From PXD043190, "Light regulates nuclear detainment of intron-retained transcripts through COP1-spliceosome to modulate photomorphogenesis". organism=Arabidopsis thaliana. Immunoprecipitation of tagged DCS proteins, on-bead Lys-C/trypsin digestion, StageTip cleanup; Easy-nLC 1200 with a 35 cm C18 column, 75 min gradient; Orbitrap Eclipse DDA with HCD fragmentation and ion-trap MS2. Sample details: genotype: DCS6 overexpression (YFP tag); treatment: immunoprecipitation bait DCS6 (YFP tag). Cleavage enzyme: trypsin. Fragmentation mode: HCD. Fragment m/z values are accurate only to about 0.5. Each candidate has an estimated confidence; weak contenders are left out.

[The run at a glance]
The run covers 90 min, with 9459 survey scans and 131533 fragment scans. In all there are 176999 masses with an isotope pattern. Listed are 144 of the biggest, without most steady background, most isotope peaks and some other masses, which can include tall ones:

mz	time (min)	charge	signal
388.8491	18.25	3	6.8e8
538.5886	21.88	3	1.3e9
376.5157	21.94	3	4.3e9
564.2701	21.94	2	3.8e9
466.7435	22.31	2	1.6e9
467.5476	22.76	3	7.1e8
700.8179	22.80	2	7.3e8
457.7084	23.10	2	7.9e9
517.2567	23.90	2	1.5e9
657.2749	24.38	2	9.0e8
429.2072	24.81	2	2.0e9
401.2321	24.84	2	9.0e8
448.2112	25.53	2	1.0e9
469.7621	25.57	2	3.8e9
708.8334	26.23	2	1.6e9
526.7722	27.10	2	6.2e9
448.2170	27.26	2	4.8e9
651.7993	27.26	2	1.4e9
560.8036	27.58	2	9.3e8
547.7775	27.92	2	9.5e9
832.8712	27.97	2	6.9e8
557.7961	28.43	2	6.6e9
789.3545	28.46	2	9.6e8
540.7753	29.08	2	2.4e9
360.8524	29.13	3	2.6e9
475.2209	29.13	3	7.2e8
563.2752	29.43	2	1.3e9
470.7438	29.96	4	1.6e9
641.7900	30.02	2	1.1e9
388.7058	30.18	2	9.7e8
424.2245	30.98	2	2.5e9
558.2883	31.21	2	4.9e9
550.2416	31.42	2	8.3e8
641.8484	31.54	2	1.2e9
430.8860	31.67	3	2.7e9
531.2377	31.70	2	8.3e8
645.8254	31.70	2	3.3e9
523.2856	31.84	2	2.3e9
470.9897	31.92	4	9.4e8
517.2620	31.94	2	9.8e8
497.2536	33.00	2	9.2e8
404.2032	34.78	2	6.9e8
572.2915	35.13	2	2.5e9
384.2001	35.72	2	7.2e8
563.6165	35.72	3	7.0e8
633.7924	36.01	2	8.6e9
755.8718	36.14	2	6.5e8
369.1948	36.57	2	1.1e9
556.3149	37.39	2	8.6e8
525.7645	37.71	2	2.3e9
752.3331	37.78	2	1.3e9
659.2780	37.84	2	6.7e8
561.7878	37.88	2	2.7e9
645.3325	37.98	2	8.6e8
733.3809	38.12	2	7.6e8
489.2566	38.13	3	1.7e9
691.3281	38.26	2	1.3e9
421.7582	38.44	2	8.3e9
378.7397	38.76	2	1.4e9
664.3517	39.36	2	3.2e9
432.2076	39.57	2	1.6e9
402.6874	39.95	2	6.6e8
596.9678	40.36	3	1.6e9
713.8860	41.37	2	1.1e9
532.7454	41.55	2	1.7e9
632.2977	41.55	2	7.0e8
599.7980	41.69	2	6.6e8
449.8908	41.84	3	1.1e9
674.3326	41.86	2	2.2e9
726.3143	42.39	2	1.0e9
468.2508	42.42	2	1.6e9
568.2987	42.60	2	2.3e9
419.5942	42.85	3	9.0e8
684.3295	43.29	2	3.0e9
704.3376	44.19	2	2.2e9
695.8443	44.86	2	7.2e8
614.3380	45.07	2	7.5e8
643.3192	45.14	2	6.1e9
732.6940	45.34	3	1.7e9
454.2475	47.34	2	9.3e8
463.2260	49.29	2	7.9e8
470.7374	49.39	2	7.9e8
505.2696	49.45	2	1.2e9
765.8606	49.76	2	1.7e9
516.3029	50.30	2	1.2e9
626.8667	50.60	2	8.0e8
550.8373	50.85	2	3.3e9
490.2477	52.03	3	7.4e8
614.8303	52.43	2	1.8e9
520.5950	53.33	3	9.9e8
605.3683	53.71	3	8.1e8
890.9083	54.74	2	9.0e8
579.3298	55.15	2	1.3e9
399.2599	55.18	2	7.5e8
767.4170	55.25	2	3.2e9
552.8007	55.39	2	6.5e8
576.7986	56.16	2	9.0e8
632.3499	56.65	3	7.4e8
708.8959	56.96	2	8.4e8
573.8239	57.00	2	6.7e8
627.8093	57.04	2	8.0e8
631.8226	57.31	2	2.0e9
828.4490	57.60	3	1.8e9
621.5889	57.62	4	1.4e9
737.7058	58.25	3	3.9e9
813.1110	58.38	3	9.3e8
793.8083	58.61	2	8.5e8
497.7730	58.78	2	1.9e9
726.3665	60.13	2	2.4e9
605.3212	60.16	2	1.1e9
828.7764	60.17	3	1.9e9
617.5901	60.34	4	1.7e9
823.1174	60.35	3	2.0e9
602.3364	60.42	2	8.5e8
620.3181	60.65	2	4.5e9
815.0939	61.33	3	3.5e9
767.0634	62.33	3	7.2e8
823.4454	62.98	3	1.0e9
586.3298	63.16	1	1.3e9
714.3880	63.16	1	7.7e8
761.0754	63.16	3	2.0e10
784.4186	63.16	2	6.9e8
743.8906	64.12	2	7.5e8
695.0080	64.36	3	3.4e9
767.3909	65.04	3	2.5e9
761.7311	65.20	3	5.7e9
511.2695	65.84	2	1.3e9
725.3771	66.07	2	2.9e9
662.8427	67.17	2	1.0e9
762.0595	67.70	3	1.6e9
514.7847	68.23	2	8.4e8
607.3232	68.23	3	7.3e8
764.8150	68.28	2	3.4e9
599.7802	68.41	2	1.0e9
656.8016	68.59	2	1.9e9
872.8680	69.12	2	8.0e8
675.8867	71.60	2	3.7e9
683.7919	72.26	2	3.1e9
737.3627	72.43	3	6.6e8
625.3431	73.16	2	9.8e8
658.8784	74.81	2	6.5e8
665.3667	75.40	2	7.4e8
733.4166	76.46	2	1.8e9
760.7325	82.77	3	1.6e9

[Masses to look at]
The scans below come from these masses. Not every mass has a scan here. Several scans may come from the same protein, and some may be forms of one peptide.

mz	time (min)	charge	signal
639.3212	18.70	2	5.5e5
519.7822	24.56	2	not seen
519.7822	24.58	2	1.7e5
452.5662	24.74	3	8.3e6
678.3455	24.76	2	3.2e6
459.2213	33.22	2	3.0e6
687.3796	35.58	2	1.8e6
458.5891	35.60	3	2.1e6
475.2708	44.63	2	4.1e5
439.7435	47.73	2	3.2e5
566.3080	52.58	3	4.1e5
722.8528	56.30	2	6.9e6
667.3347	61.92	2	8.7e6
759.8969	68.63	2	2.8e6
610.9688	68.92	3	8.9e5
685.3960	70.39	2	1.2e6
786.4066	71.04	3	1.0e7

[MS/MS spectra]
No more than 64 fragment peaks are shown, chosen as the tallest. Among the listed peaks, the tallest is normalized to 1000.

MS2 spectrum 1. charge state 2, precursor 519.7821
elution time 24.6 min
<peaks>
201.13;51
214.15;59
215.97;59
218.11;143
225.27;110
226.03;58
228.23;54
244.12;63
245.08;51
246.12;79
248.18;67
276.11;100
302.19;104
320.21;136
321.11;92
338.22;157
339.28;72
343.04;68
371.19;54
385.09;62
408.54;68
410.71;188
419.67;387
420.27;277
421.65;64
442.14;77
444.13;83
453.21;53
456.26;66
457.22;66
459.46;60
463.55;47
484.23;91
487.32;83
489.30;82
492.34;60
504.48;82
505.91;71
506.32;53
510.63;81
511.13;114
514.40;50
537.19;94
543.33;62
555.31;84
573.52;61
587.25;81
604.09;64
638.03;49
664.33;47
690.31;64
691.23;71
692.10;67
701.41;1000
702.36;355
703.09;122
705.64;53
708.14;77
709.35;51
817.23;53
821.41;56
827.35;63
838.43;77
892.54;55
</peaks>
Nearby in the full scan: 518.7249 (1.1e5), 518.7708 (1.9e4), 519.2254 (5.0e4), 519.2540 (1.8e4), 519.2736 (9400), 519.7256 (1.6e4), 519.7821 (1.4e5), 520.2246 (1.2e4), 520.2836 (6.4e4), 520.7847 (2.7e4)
Possible sequences:
1. LSHPDSALAK 0.99
Protein: Ribosomal RNA small subunit methyltransferase, chloroplastic (PFC1, O65090)
Peak annotations:
ion	m/z
y7	701.41
y8(2+)	419.67
y7 13C	702.36
b3	338.22
y2	218.11
b3-H2O	320.21
precursor-H2O(2+)	511.13
y5	489.30
y6-NH3	587.25
y8	838.43
b7-H2O	690.31
b9	892.54

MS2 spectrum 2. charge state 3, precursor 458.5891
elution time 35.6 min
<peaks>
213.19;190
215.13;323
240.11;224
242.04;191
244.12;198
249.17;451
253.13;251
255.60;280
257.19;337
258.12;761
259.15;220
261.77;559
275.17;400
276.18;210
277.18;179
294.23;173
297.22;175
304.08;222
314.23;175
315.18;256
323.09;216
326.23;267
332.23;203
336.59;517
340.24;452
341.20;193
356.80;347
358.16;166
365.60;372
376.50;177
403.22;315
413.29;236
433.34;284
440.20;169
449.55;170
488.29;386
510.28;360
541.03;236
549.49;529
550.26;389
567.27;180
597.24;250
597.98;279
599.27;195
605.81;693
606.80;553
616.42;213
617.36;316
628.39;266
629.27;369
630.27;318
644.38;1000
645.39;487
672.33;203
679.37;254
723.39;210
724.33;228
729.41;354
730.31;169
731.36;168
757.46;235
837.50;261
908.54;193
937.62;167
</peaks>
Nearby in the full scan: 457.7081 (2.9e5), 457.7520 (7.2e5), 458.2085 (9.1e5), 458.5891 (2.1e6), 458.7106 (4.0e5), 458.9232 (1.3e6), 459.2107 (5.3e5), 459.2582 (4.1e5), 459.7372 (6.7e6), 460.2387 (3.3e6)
Possible sequences:
1. YLRPNLENVQK 0.99
Protein: Proline iminopeptidase (PIP, P93732)
Peak annotations:
ion	m/z
b5	644.38
y10(2+)	605.81
y9(2+)	549.49
b5 13C	645.39
a2	249.17
y2	275.17
y4	488.29
y6(2+)	365.60
y2-H2O	257.19
y5	617.36
b3	433.34
b6	757.46

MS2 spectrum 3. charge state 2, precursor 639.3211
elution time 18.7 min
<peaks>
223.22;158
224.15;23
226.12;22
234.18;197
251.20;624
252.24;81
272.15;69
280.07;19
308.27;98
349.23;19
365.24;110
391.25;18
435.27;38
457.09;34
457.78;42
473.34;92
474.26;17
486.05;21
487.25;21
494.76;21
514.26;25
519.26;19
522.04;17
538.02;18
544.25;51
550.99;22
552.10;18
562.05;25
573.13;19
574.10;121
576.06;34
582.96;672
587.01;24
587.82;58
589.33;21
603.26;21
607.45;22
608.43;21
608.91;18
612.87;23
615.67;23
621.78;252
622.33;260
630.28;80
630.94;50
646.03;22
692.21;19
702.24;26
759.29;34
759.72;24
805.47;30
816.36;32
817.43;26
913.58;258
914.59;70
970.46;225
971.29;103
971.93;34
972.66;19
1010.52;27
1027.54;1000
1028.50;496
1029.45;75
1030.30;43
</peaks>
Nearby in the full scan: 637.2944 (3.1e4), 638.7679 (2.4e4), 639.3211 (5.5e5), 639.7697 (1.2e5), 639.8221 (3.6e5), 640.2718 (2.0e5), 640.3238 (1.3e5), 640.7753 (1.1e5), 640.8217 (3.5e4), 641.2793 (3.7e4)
Possible sequences:
1. LHGGPGGGTAPSNR 0.99
Protein: Proline iminopeptidase (PIP, P93732)
Peak annotations:
ion	m/z
y12	1027.54
y13(2+)	582.96
b2	251.20
y12 13C	1028.50
y10	913.58
y11	970.46
b2-NH3	234.18
a2	223.22
y13-H2O(2+)	574.10
b4	365.24
y11 13C	971.29
b3	308.27
y4	473.34
y10 13C	914.59
y2-NH3	272.15
y5	544.25
y8	759.29
y9	816.36
b10	805.47
y12-NH3	1010.52
y12(2+)	514.26
y4 13C	474.26

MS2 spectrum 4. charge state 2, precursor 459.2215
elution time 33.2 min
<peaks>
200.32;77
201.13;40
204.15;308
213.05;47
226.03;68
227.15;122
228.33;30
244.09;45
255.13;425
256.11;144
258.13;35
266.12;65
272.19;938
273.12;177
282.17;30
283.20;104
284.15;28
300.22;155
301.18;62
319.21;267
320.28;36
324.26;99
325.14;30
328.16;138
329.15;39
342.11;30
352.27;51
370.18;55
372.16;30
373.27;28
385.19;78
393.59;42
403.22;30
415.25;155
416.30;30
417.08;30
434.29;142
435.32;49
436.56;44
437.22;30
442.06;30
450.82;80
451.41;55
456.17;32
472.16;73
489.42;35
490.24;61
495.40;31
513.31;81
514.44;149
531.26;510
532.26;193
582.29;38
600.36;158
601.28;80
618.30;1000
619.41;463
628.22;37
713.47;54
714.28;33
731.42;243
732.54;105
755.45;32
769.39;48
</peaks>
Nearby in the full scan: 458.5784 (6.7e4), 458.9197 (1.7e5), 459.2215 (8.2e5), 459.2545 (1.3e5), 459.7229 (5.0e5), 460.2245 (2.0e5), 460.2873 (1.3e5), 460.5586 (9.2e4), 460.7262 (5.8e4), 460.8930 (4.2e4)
Possible sequences:
1. WISPDDGK 0.99
Protein: Cytochrome P450 86A2 (CYP86A2, O23066)
Peak annotations:
ion	m/z
y6	618.30
a2	272.19
y5	531.26
y6 13C	619.41
y2	204.15
y3	319.21
y7	731.42
y5 13C	532.26
y6-H2O	600.36
b2	300.22
y4	434.29
y7 13C	732.54
b2-NH3	283.20
y5-H2O	513.31
y7-H2O	713.47
y4 13C	435.32
b2-H2O	282.17

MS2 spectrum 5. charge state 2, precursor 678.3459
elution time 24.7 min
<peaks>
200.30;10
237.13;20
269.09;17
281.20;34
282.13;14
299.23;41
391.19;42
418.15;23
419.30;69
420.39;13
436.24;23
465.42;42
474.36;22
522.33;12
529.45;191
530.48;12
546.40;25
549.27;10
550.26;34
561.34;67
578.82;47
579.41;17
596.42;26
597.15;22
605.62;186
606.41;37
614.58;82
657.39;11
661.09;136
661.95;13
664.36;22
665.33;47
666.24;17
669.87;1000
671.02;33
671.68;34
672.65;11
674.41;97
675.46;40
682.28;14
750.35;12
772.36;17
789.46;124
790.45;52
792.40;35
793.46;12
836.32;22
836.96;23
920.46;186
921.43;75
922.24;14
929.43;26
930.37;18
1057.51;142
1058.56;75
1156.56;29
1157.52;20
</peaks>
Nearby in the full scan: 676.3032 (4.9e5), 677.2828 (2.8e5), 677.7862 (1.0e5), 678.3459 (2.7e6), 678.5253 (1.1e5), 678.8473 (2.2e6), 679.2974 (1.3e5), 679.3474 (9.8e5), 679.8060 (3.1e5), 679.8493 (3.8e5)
Possible sequences:
1. QAVHMDISGNRK 0.99
Protein: Small ribosomal subunit protein eS7x (RPS7C, Q8LD03)
Peak annotations:
ion	m/z
y9(2+)	529.45
y11-H2O(2+) or b11(2+)	605.62
y8	920.46
y9	1057.51
y7	789.46
y6	674.41
y11(2+)	614.58
y9 13C	1058.56
b4-NH3	419.30
y5	561.34
y7 13C	790.45
b6-NH3	665.33
y10(2+)	578.82
b3	299.23
y6 13C	675.46
b5-NH3	550.26
b3-H2O	281.20
y10	1156.56
b4-H2O	418.15
b4	436.24
y4	474.36
b6-H2O	664.36
y10 13C	1157.52
b6-NH3 13C	666.24
b6	682.28
b4-NH3 13C	420.39
b5-H2O	549.27

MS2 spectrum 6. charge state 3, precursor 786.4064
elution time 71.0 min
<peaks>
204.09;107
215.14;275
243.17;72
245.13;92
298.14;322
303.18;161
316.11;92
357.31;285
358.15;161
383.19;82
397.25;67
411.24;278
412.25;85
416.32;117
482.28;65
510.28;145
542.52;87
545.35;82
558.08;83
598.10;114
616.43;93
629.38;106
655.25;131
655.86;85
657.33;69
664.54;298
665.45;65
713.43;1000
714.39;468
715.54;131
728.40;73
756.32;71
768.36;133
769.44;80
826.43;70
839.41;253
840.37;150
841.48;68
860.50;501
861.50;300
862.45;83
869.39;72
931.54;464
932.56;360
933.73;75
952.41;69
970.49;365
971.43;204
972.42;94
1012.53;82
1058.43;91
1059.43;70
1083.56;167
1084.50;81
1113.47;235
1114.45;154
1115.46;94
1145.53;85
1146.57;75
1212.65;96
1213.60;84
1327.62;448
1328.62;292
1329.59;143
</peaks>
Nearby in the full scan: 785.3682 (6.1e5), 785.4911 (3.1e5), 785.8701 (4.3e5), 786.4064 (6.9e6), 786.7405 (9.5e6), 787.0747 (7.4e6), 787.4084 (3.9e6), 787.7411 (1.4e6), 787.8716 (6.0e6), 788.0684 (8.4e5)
Possible sequences:
1. TLTSVHEAMLEDVAFPAEIVGK 0.99
Protein: Small ribosomal subunit protein eS7x (RPS7C, Q8LD03)
Peak annotations:
ion	m/z
y7	713.43
y8	860.50
y7 13C	714.39
y9	931.54
b12	1327.62
b9	970.49
b3-H2O	298.14
y8 13C	861.50
b12(2+)	664.54
b12 13C	1328.62
y7(2+)	357.31
b2	215.14
b8	839.41
b10	1083.56
y3	303.18
b8 13C	840.37
b7	768.36
y4	416.32
y2	204.09
b11	1212.65
y6	616.43
b3	316.11
b10(2+)	542.52
y11	1145.53
b11 13C	1213.60
y5	545.35
y19-H2O(2+) or y10-H2O	1012.53
b10 13C	1084.50
b7 13C	769.44
y11 13C	1146.57
b9-H2O	952.41

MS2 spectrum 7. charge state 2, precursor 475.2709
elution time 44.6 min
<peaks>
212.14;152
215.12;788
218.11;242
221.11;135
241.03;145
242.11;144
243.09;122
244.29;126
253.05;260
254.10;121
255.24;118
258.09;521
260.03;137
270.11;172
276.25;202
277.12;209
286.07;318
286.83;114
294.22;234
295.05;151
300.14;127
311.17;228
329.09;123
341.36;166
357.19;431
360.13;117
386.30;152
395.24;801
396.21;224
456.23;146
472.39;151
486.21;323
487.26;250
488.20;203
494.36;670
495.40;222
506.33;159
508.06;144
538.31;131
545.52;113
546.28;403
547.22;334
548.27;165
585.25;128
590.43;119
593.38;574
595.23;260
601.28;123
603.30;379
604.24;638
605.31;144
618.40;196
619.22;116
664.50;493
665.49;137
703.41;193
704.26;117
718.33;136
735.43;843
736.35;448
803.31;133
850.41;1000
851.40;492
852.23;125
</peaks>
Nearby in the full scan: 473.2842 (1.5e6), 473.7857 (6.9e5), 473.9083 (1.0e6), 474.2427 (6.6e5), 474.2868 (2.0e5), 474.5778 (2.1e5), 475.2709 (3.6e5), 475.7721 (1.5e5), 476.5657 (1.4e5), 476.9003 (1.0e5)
Possible sequences:
1. VDAAVVTFK 0.99
Protein: Ribosomal RNA small subunit methyltransferase, chloroplastic (PFC1, O65090)
Peak annotations:
ion	m/z
y8	850.41
y7	735.43
y3	395.24
b2	215.12
y4	494.36
y5	593.38
a3	258.09
y6	664.50
y8 13C	851.40
y7 13C	736.35
b4	357.19
b3	286.07
y2	294.22
y3 13C	396.21
y4 13C	495.40
y2-NH3	277.12
b5	456.23
y6 13C	665.49

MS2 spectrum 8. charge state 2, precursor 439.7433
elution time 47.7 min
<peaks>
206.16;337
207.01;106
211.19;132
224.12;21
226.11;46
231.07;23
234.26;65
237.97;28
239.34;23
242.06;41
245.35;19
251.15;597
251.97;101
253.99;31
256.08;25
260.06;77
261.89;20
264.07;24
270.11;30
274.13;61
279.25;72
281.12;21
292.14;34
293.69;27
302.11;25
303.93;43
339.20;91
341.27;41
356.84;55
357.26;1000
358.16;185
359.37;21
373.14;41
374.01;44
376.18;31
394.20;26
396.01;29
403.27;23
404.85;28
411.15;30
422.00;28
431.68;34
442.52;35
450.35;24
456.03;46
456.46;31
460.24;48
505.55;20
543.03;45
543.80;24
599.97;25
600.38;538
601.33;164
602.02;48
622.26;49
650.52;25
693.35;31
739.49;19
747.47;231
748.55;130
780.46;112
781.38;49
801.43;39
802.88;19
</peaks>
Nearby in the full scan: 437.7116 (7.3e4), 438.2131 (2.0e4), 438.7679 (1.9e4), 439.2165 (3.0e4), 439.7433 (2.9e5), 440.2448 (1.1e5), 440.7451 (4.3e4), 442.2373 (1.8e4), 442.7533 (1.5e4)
Possible sequences:
1. MFGSVPLK 0.99
Protein: Uncharacterized protein F15G16.80 (F15G16.80, Q9M369)
Peak annotations:
ion	m/z
y3	357.26
a2	251.15
y6	600.38
y7	747.47
y3 13C	358.16
y6 13C	601.33
y7 13C	748.55
y3-H2O	339.20
y2	260.06

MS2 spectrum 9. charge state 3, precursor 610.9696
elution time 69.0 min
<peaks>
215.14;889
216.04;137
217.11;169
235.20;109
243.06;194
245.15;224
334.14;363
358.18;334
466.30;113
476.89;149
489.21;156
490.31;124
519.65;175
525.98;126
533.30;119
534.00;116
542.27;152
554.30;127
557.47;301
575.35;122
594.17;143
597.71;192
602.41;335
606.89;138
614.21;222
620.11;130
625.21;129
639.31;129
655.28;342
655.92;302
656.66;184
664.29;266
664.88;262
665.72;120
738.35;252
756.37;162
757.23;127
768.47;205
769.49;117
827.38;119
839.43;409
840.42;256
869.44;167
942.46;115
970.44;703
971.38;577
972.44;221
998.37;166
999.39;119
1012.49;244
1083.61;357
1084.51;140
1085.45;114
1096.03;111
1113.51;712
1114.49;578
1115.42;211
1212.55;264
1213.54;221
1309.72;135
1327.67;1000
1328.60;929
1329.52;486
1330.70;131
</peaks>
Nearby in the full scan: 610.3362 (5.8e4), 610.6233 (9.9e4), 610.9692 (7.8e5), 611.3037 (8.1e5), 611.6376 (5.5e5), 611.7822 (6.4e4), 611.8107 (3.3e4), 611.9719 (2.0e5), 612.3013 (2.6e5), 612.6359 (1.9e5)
Relative to scan 6, the neutral mass is about 526.31 Da lighter. Recurring here: that scan's b7, b8, b9, b10, b10(2+), b11, b12 and b12(2+). Moved by the same mass: scan 6's y8 to 334.14 (y3 here).
Possible sequences:
1. TLTSVHEAMLEDVAFPA 0.99
Protein: Small ribosomal subunit protein eS7x (RPS7C, Q8LD03)
Peak annotations:
ion	m/z
b12	1327.67
b12 13C	1328.60
b2	215.14
b9	970.44
b8	839.43
y3	334.14
b10	1083.61
b12-H2O(2+)	655.28
b12(2+)	664.29
b11	1212.55
b8 13C	840.42
b11 13C	1213.54
b7	768.47
b10(2+)	542.27
b9-H2O(2+)	476.89
b10 13C	1084.51
b11(2+)	606.89
b6	639.31
b10-H2O(2+)	533.30
b7 13C	769.49

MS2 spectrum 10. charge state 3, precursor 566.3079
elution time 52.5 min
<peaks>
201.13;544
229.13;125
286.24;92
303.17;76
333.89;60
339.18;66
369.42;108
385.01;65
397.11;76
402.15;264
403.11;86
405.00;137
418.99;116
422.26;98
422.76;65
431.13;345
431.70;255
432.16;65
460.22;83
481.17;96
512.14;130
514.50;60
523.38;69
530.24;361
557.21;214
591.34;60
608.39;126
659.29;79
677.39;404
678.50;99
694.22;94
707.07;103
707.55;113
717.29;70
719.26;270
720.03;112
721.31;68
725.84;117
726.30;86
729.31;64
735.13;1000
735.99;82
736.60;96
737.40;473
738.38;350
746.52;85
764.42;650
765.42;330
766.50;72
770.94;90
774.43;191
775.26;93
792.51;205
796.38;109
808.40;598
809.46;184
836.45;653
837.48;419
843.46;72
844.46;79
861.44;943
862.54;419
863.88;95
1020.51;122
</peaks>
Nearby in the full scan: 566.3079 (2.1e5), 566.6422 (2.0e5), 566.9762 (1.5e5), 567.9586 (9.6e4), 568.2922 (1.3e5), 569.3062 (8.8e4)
Possible sequences:
1. DLGPRPTVPSFQVQR 0.99
Protein: Uncharacterized protein F15G16.80 (F15G16.80, Q9M369)
Peak annotations:
ion	m/z
y13(2+)	735.13
y7	861.44
b8	836.45
y6	764.42
a2	201.13
b7	737.40
b8 13C	837.48
y7 13C	862.54
y5	677.39
y4	530.24
y7(2+)	431.13
y6 13C	765.42
y3	402.15
a6	608.39
b2	229.13
b10	1020.51
b8(2+)	418.99
b7(2+)	369.42
y5 13C	678.50
y7-H2O(2+)	422.26
y8(2+)	481.17
b3	286.24
y3 13C	403.11
y5-H2O	659.29
y7-NH3	844.46
y2	303.17
y7-H2O	843.46
y5(2+)	339.18

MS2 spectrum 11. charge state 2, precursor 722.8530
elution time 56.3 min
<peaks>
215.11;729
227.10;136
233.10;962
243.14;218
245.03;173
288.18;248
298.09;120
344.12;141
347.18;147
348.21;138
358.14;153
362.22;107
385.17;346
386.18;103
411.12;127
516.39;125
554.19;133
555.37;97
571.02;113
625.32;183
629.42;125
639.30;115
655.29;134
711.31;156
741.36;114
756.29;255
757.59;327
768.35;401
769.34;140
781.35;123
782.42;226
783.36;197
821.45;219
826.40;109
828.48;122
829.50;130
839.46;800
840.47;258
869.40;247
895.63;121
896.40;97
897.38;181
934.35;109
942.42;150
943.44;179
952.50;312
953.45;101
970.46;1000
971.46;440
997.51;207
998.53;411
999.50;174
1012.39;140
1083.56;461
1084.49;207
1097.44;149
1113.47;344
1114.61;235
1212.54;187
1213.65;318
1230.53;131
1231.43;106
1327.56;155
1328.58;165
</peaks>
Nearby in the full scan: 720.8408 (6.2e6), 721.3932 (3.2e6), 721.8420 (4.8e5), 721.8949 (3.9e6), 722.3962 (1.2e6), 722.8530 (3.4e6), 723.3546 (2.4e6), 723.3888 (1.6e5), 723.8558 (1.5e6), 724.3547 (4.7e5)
Relative to scan 9, the neutral mass is about 386.20 Da lighter. The peaks in common include that scan's b2, b6, b7, b8, b9, b10, b11 and b12.
Possible sequences:
1. TLTSVHEAMLEDV 0.99
Protein: Small ribosomal subunit protein eS7x (RPS7C, Q8LD03) (or a close relative)
Peak annotations:
ion	m/z
b9	970.46
y2	233.10
b8	839.46
b2	215.11
b10	1083.56
b9 13C	971.46
b7	768.35
b4-H2O	385.17
b9-H2O	952.50
b8 13C	840.47
a3	288.18
b8-H2O	821.45
b10 13C	1084.49
b11	1212.54
y8	943.44
b12	1327.56
a9	942.42
y3-H2O	344.12
b7 13C	769.34
y11	1230.53
b3-H2O	298.09
b6	639.30
y3	362.22
y11 13C	1231.43
b4-H2O 13C	386.18
b9-H2O 13C	953.45

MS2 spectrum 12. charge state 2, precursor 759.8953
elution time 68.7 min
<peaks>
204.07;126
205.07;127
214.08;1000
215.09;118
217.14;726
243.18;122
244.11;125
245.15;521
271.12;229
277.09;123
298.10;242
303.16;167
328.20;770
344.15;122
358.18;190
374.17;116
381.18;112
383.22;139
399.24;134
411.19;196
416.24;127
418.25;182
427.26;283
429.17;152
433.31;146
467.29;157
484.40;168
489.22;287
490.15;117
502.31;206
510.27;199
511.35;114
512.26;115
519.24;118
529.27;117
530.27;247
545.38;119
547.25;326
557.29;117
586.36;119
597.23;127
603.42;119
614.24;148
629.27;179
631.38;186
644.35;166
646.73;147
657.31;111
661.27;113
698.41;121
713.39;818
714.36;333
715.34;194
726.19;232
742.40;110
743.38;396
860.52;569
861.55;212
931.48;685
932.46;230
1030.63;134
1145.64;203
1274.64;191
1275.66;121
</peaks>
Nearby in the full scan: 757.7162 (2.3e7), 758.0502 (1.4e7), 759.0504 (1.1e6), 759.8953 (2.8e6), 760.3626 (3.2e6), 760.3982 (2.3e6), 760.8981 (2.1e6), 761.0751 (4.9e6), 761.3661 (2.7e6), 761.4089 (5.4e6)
Relative to scan 6, this peptide measures about 838.42 Da lighter. The peaks in common include scan 6's y2, y3, y4, y5, y7, y8, y9 and y11. Moved by the same mass: scan 6's b10 to 245.15 (b2 here), b11 to 374.17 (b3 here), b12 to 489.22 (b4 here).
Possible sequences:
1. MLEDVAFPAEIVGK 0.99
Protein: Small ribosomal subunit protein eS7x (RPS7C, Q8LD03)
Peak annotations:
ion	m/z
y7	713.39
a2	217.14
y9	931.48
y8	860.52
b2	245.15
y7 13C	714.36
b4	489.22
y9 13C	932.46
y8 13C	861.55
y11	1145.64
y12	1274.64
a6	631.38
y3	303.16
y4-NH3	399.24
y10	1030.63
y4	416.24
y2	204.07
y12 13C	1275.66
y5	545.38
b4 13C	490.15
b3	374.17

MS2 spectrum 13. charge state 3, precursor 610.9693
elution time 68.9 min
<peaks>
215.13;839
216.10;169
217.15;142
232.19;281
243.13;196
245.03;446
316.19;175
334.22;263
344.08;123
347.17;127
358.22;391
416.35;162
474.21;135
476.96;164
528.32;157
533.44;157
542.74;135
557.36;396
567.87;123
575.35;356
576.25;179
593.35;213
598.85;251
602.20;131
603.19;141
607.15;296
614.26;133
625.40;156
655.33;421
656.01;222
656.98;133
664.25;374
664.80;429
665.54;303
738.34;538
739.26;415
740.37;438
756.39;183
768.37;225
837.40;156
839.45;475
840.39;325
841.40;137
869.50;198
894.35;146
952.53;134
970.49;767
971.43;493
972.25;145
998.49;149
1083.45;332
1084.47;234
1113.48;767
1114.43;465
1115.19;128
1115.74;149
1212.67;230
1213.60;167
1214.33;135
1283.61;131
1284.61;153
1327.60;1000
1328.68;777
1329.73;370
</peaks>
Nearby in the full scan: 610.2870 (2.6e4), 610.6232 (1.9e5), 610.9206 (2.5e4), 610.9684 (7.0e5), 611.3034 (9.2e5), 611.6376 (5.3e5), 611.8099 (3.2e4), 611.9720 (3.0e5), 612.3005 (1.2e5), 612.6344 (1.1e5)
The same precursor as scan 9 and at about the same time. The peaks in common include scan 9's b8, b9, b10, b10(2+), b11, b11(2+), b12 and y3.
Possible sequences:
1. TLTSVHEAMLEDVAFPA 0.99
Protein: Small ribosomal subunit protein eS7x (RPS7C, Q8LD03)
Peak annotations:
ion	m/z
b12	1327.60
b2	215.13
b12 13C	1328.68
b9	970.49
b9 13C	971.43
b8	839.45
b14-H2O(2+) or a7	740.37
b12(2+)	664.80
b12-H2O(2+)	655.33
b10	1083.45
b8 13C	840.39
y12(2+)	665.54
b11(2+)	607.15
y3	334.22
b10 13C	1084.47
b11	1212.67
b7	768.37
b3	316.19
b11 13C	1213.60
b9-H2O(2+)	476.96
b10-H2O(2+)	533.44
b10(2+)	542.74

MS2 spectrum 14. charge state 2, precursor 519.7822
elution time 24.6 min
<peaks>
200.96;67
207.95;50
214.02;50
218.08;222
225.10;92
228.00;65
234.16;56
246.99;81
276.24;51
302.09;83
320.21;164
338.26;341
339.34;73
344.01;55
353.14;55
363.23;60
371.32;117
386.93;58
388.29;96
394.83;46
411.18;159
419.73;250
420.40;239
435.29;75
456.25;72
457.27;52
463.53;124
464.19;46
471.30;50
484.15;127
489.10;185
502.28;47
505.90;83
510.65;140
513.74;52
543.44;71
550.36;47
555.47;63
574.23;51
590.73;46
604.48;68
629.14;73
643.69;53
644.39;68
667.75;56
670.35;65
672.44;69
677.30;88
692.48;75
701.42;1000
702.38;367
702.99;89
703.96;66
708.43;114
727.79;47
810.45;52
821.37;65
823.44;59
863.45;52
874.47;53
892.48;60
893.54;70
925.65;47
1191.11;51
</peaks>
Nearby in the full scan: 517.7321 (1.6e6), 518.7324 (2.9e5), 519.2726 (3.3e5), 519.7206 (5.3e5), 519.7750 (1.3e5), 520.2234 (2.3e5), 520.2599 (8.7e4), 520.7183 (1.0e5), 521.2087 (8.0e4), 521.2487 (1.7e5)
The same precursor as scan 1 and at about the same time. Shared peaks include that scan's b3, b9, y2, y5, y7 and y8(2+).
Possible sequences:
1. LSHPDSALAK 0.99
Protein: Ribosomal RNA small subunit methyltransferase, chloroplastic (PFC1, O65090)
Peak annotations:
ion	m/z
y7	701.42
y7 13C	702.38
b3	338.26
y8(2+)	419.73
y2	218.08
y5	489.10
b3-H2O	320.21
precursor-H2O(2+)	510.65
y9(2+)	463.53
b7	708.43
b4	435.29
y6	604.48
b9	892.48
b9-H2O	874.47
y5-H2O	471.30
y9	925.65
b5	550.36

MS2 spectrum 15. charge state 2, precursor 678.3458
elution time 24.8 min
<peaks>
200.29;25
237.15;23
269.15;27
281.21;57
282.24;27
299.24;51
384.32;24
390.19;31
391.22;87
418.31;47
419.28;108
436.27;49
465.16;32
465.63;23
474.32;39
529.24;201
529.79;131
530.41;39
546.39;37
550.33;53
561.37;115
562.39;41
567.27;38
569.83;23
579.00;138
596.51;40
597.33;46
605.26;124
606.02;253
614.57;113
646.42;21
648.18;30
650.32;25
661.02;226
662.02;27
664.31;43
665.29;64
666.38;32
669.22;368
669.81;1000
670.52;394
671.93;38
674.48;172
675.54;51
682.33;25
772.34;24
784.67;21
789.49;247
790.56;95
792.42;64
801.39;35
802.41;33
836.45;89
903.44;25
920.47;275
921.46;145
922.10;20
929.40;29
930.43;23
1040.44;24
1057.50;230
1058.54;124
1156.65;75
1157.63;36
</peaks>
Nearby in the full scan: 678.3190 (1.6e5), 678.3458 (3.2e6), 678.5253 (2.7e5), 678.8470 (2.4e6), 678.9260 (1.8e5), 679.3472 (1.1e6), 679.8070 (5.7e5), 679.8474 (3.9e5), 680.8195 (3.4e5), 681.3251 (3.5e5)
Same precursor as scan 5 and at about the same time. Recurring here: scan 5's y6, y7, y8, y9, y9(2+), y10, y10(2+) and y11(2+).
Possible sequences:
1. QAVHMDISGNRK 0.99
Protein: Small ribosomal subunit protein eS7x (RPS7C, Q8LD03)
Peak annotations:
ion	m/z
precursor-H2O(2+)	669.81
y8	920.47
y7	789.49
y9	1057.50
y9(2+)	529.24
y6	674.48
y10(2+)	579.00
y9 13C	1058.54
b11(2+) or y11-H2O(2+)	605.26
y5	561.37
y11(2+)	614.57
b4-NH3	419.28
y7 13C	790.56
y10	1156.65
b6-NH3	665.29
b3-H2O	281.21
b5-NH3	550.33
y6 13C	675.54
b3	299.24
b4	436.27
b4-H2O	418.31
b6-H2O	664.31
y5 13C	562.39
y4	474.32
b5	567.27
y10 13C	1157.63
b6-NH3 13C	666.38
y8-NH3	903.44
b6	682.33
b2	200.29

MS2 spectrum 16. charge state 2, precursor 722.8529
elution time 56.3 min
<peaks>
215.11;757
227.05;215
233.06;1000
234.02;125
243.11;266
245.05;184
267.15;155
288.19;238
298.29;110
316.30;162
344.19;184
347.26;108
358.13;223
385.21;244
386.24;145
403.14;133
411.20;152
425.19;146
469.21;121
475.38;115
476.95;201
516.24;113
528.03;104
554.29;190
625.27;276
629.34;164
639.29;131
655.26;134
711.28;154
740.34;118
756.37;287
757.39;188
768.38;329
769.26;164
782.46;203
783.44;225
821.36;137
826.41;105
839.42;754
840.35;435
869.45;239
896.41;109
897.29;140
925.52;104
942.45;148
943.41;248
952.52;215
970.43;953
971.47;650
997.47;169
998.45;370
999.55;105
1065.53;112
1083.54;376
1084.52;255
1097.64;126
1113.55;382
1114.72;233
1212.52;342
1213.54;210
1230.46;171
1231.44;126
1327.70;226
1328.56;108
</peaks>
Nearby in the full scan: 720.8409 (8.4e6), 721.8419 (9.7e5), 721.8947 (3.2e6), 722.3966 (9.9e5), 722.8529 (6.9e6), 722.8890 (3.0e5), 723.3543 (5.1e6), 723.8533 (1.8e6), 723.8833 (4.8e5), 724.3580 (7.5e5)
The same precursor as scan 11 and at about the same time. Recurring here: scan 11's b8, b9, b10, b11, b12, y2, y8 and y11.
Possible sequences:
1. TLTSVHEAMLEDV 0.99
Protein: Small ribosomal subunit protein eS7x (RPS7C, Q8LD03) (or a close relative)
Peak annotations:
ion	m/z
y2	233.06
b9	970.43
b2	215.11
b8	839.42
b9 13C	971.47
b8 13C	840.35
b10	1083.54
b11	1212.52
b7	768.38
b10 13C	1084.52
y8	943.41
b4-H2O	385.21
a3	288.19
b12	1327.70
b9-H2O	952.52
b11 13C	1213.54
y11	1230.46
b7 13C	769.26
b3	316.30
a9	942.45
b8-H2O	821.36
b4	403.14
b6	639.29
y11 13C	1231.44
a7	740.34
b10-H2O	1065.53
b12 13C	1328.56

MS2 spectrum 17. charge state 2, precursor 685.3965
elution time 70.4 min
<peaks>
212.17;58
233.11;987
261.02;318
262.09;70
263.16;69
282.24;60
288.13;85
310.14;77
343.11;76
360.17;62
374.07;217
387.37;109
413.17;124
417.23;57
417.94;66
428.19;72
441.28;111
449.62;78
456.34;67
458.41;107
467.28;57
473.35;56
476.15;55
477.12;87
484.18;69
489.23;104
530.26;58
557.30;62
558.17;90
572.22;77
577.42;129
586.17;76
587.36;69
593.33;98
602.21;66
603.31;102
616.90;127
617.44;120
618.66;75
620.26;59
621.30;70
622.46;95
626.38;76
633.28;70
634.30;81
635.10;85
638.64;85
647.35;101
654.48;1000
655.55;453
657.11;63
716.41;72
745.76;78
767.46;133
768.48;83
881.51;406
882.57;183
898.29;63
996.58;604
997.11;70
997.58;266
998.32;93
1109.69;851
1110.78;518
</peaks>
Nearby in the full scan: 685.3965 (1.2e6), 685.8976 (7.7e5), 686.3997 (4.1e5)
Possible sequences:
1. M(+15.99)ILDNLPVAVLR 0.99
Protein: Transmembrane 9 superfamily member 7 (TMN7, Q9LIC2) (or a close relative)
Peak annotations:
ion	m/z
y6	654.48
a2	233.11
y10	1109.69
y9	996.58
y10 13C	1110.78
y6 13C	655.55
y8	881.51
b2	261.02
b3	374.07
y8 13C	882.57
y7	767.46
y4-NH3 or y8(2+)	441.28
y3	387.37
y4	458.41
b4	489.23
b5	603.31
y2	288.13
y7 13C	768.48
b5-NH3	586.17
b6	716.41
y5	557.30

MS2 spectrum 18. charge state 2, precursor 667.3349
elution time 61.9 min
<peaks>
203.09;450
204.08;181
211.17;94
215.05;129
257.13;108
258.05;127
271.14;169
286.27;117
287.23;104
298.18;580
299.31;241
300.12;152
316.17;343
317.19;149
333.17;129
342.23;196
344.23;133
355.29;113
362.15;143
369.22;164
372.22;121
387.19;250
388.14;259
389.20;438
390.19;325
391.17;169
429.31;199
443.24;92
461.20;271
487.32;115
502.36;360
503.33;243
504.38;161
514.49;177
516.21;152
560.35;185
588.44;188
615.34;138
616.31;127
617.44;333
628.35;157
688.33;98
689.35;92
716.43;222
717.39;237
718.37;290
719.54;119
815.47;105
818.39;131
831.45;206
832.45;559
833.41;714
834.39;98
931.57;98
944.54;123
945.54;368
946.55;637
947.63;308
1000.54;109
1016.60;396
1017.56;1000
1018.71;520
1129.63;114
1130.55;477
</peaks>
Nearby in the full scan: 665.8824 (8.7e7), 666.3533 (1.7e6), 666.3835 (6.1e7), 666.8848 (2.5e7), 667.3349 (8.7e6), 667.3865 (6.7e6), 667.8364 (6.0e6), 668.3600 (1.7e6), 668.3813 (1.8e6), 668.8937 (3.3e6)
Possible sequences:
1. TTWDLVNDIEK 0.55
2. something unlisted 0.45
Protein: Proline iminopeptidase (PIP, P93732), if the peptide is right
Peak annotations:
ion	m/z
b2	203.09
b3 or y3	389.20
y8	945.54
y6	717.39
b6	716.43
y3-NH3 or b3-NH3	372.22
y4-NH3	487.32

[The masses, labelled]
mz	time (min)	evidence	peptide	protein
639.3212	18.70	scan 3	LHGGPGGGTAPSNR	PIP
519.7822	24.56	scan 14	LSHPDSALAK	PFC1
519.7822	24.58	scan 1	LSHPDSALAK	PFC1
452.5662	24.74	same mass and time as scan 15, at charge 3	QAVHMDISGNRK	RPS7C
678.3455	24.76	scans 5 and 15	QAVHMDISGNRK	RPS7C
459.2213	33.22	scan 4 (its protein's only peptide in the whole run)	WISPDDGK	CYP86A2 (rests on one peptide)
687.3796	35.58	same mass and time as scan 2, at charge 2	YLRPNLENVQK	PIP
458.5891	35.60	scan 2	YLRPNLENVQK	PIP
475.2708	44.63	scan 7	VDAAVVTFK	PFC1
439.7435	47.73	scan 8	MFGSVPLK	F15G16.80
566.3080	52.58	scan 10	DLGPRPTVPSFQVQR	F15G16.80
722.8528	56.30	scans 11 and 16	TLTSVHEAMLEDV	RPS7C (or a close relative)
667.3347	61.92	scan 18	TTWDLVNDIEK (uncertain)	PIP, if the peptide is right
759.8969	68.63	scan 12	MLEDVAFPAEIVGK	RPS7C
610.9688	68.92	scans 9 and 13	TLTSVHEAMLEDVAFPA	RPS7C
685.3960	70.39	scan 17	M(+15.99)ILDNLPVAVLR	TMN7 (or a close relative)
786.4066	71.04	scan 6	TLTSVHEAMLEDVAFPAEIVGK	RPS7C

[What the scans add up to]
- Scans 1, 7 and 14: 2 peptides of Ribosomal RNA small subunit methyltransferase, chloroplastic (PFC1, O65090). These scans cover residues 170-179 and 258-266 of its 343 residues.
- Scans 2 and 3: 2 peptides of Proline iminopeptidase (PIP, P93732). These scans cover residues 102-115 and 269-279 of its 380 residues. Scan 18 may belong here too.
- Scans 5, 6, 9, 11, 12, 13, 15 and 16: 5 peptides of Small ribosomal subunit protein eS7x (RPS7C, Q8LD03). These scans cover residues 48-59 and 118-139 of its 190 residues. 1 of the peptides could also come from a close relative.
- Scans 8 and 10: 2 peptides of Uncharacterized protein F15G16.80 (F15G16.80, Q9M369). These scans cover residues 85-92 and 869-883 of its 1388 residues.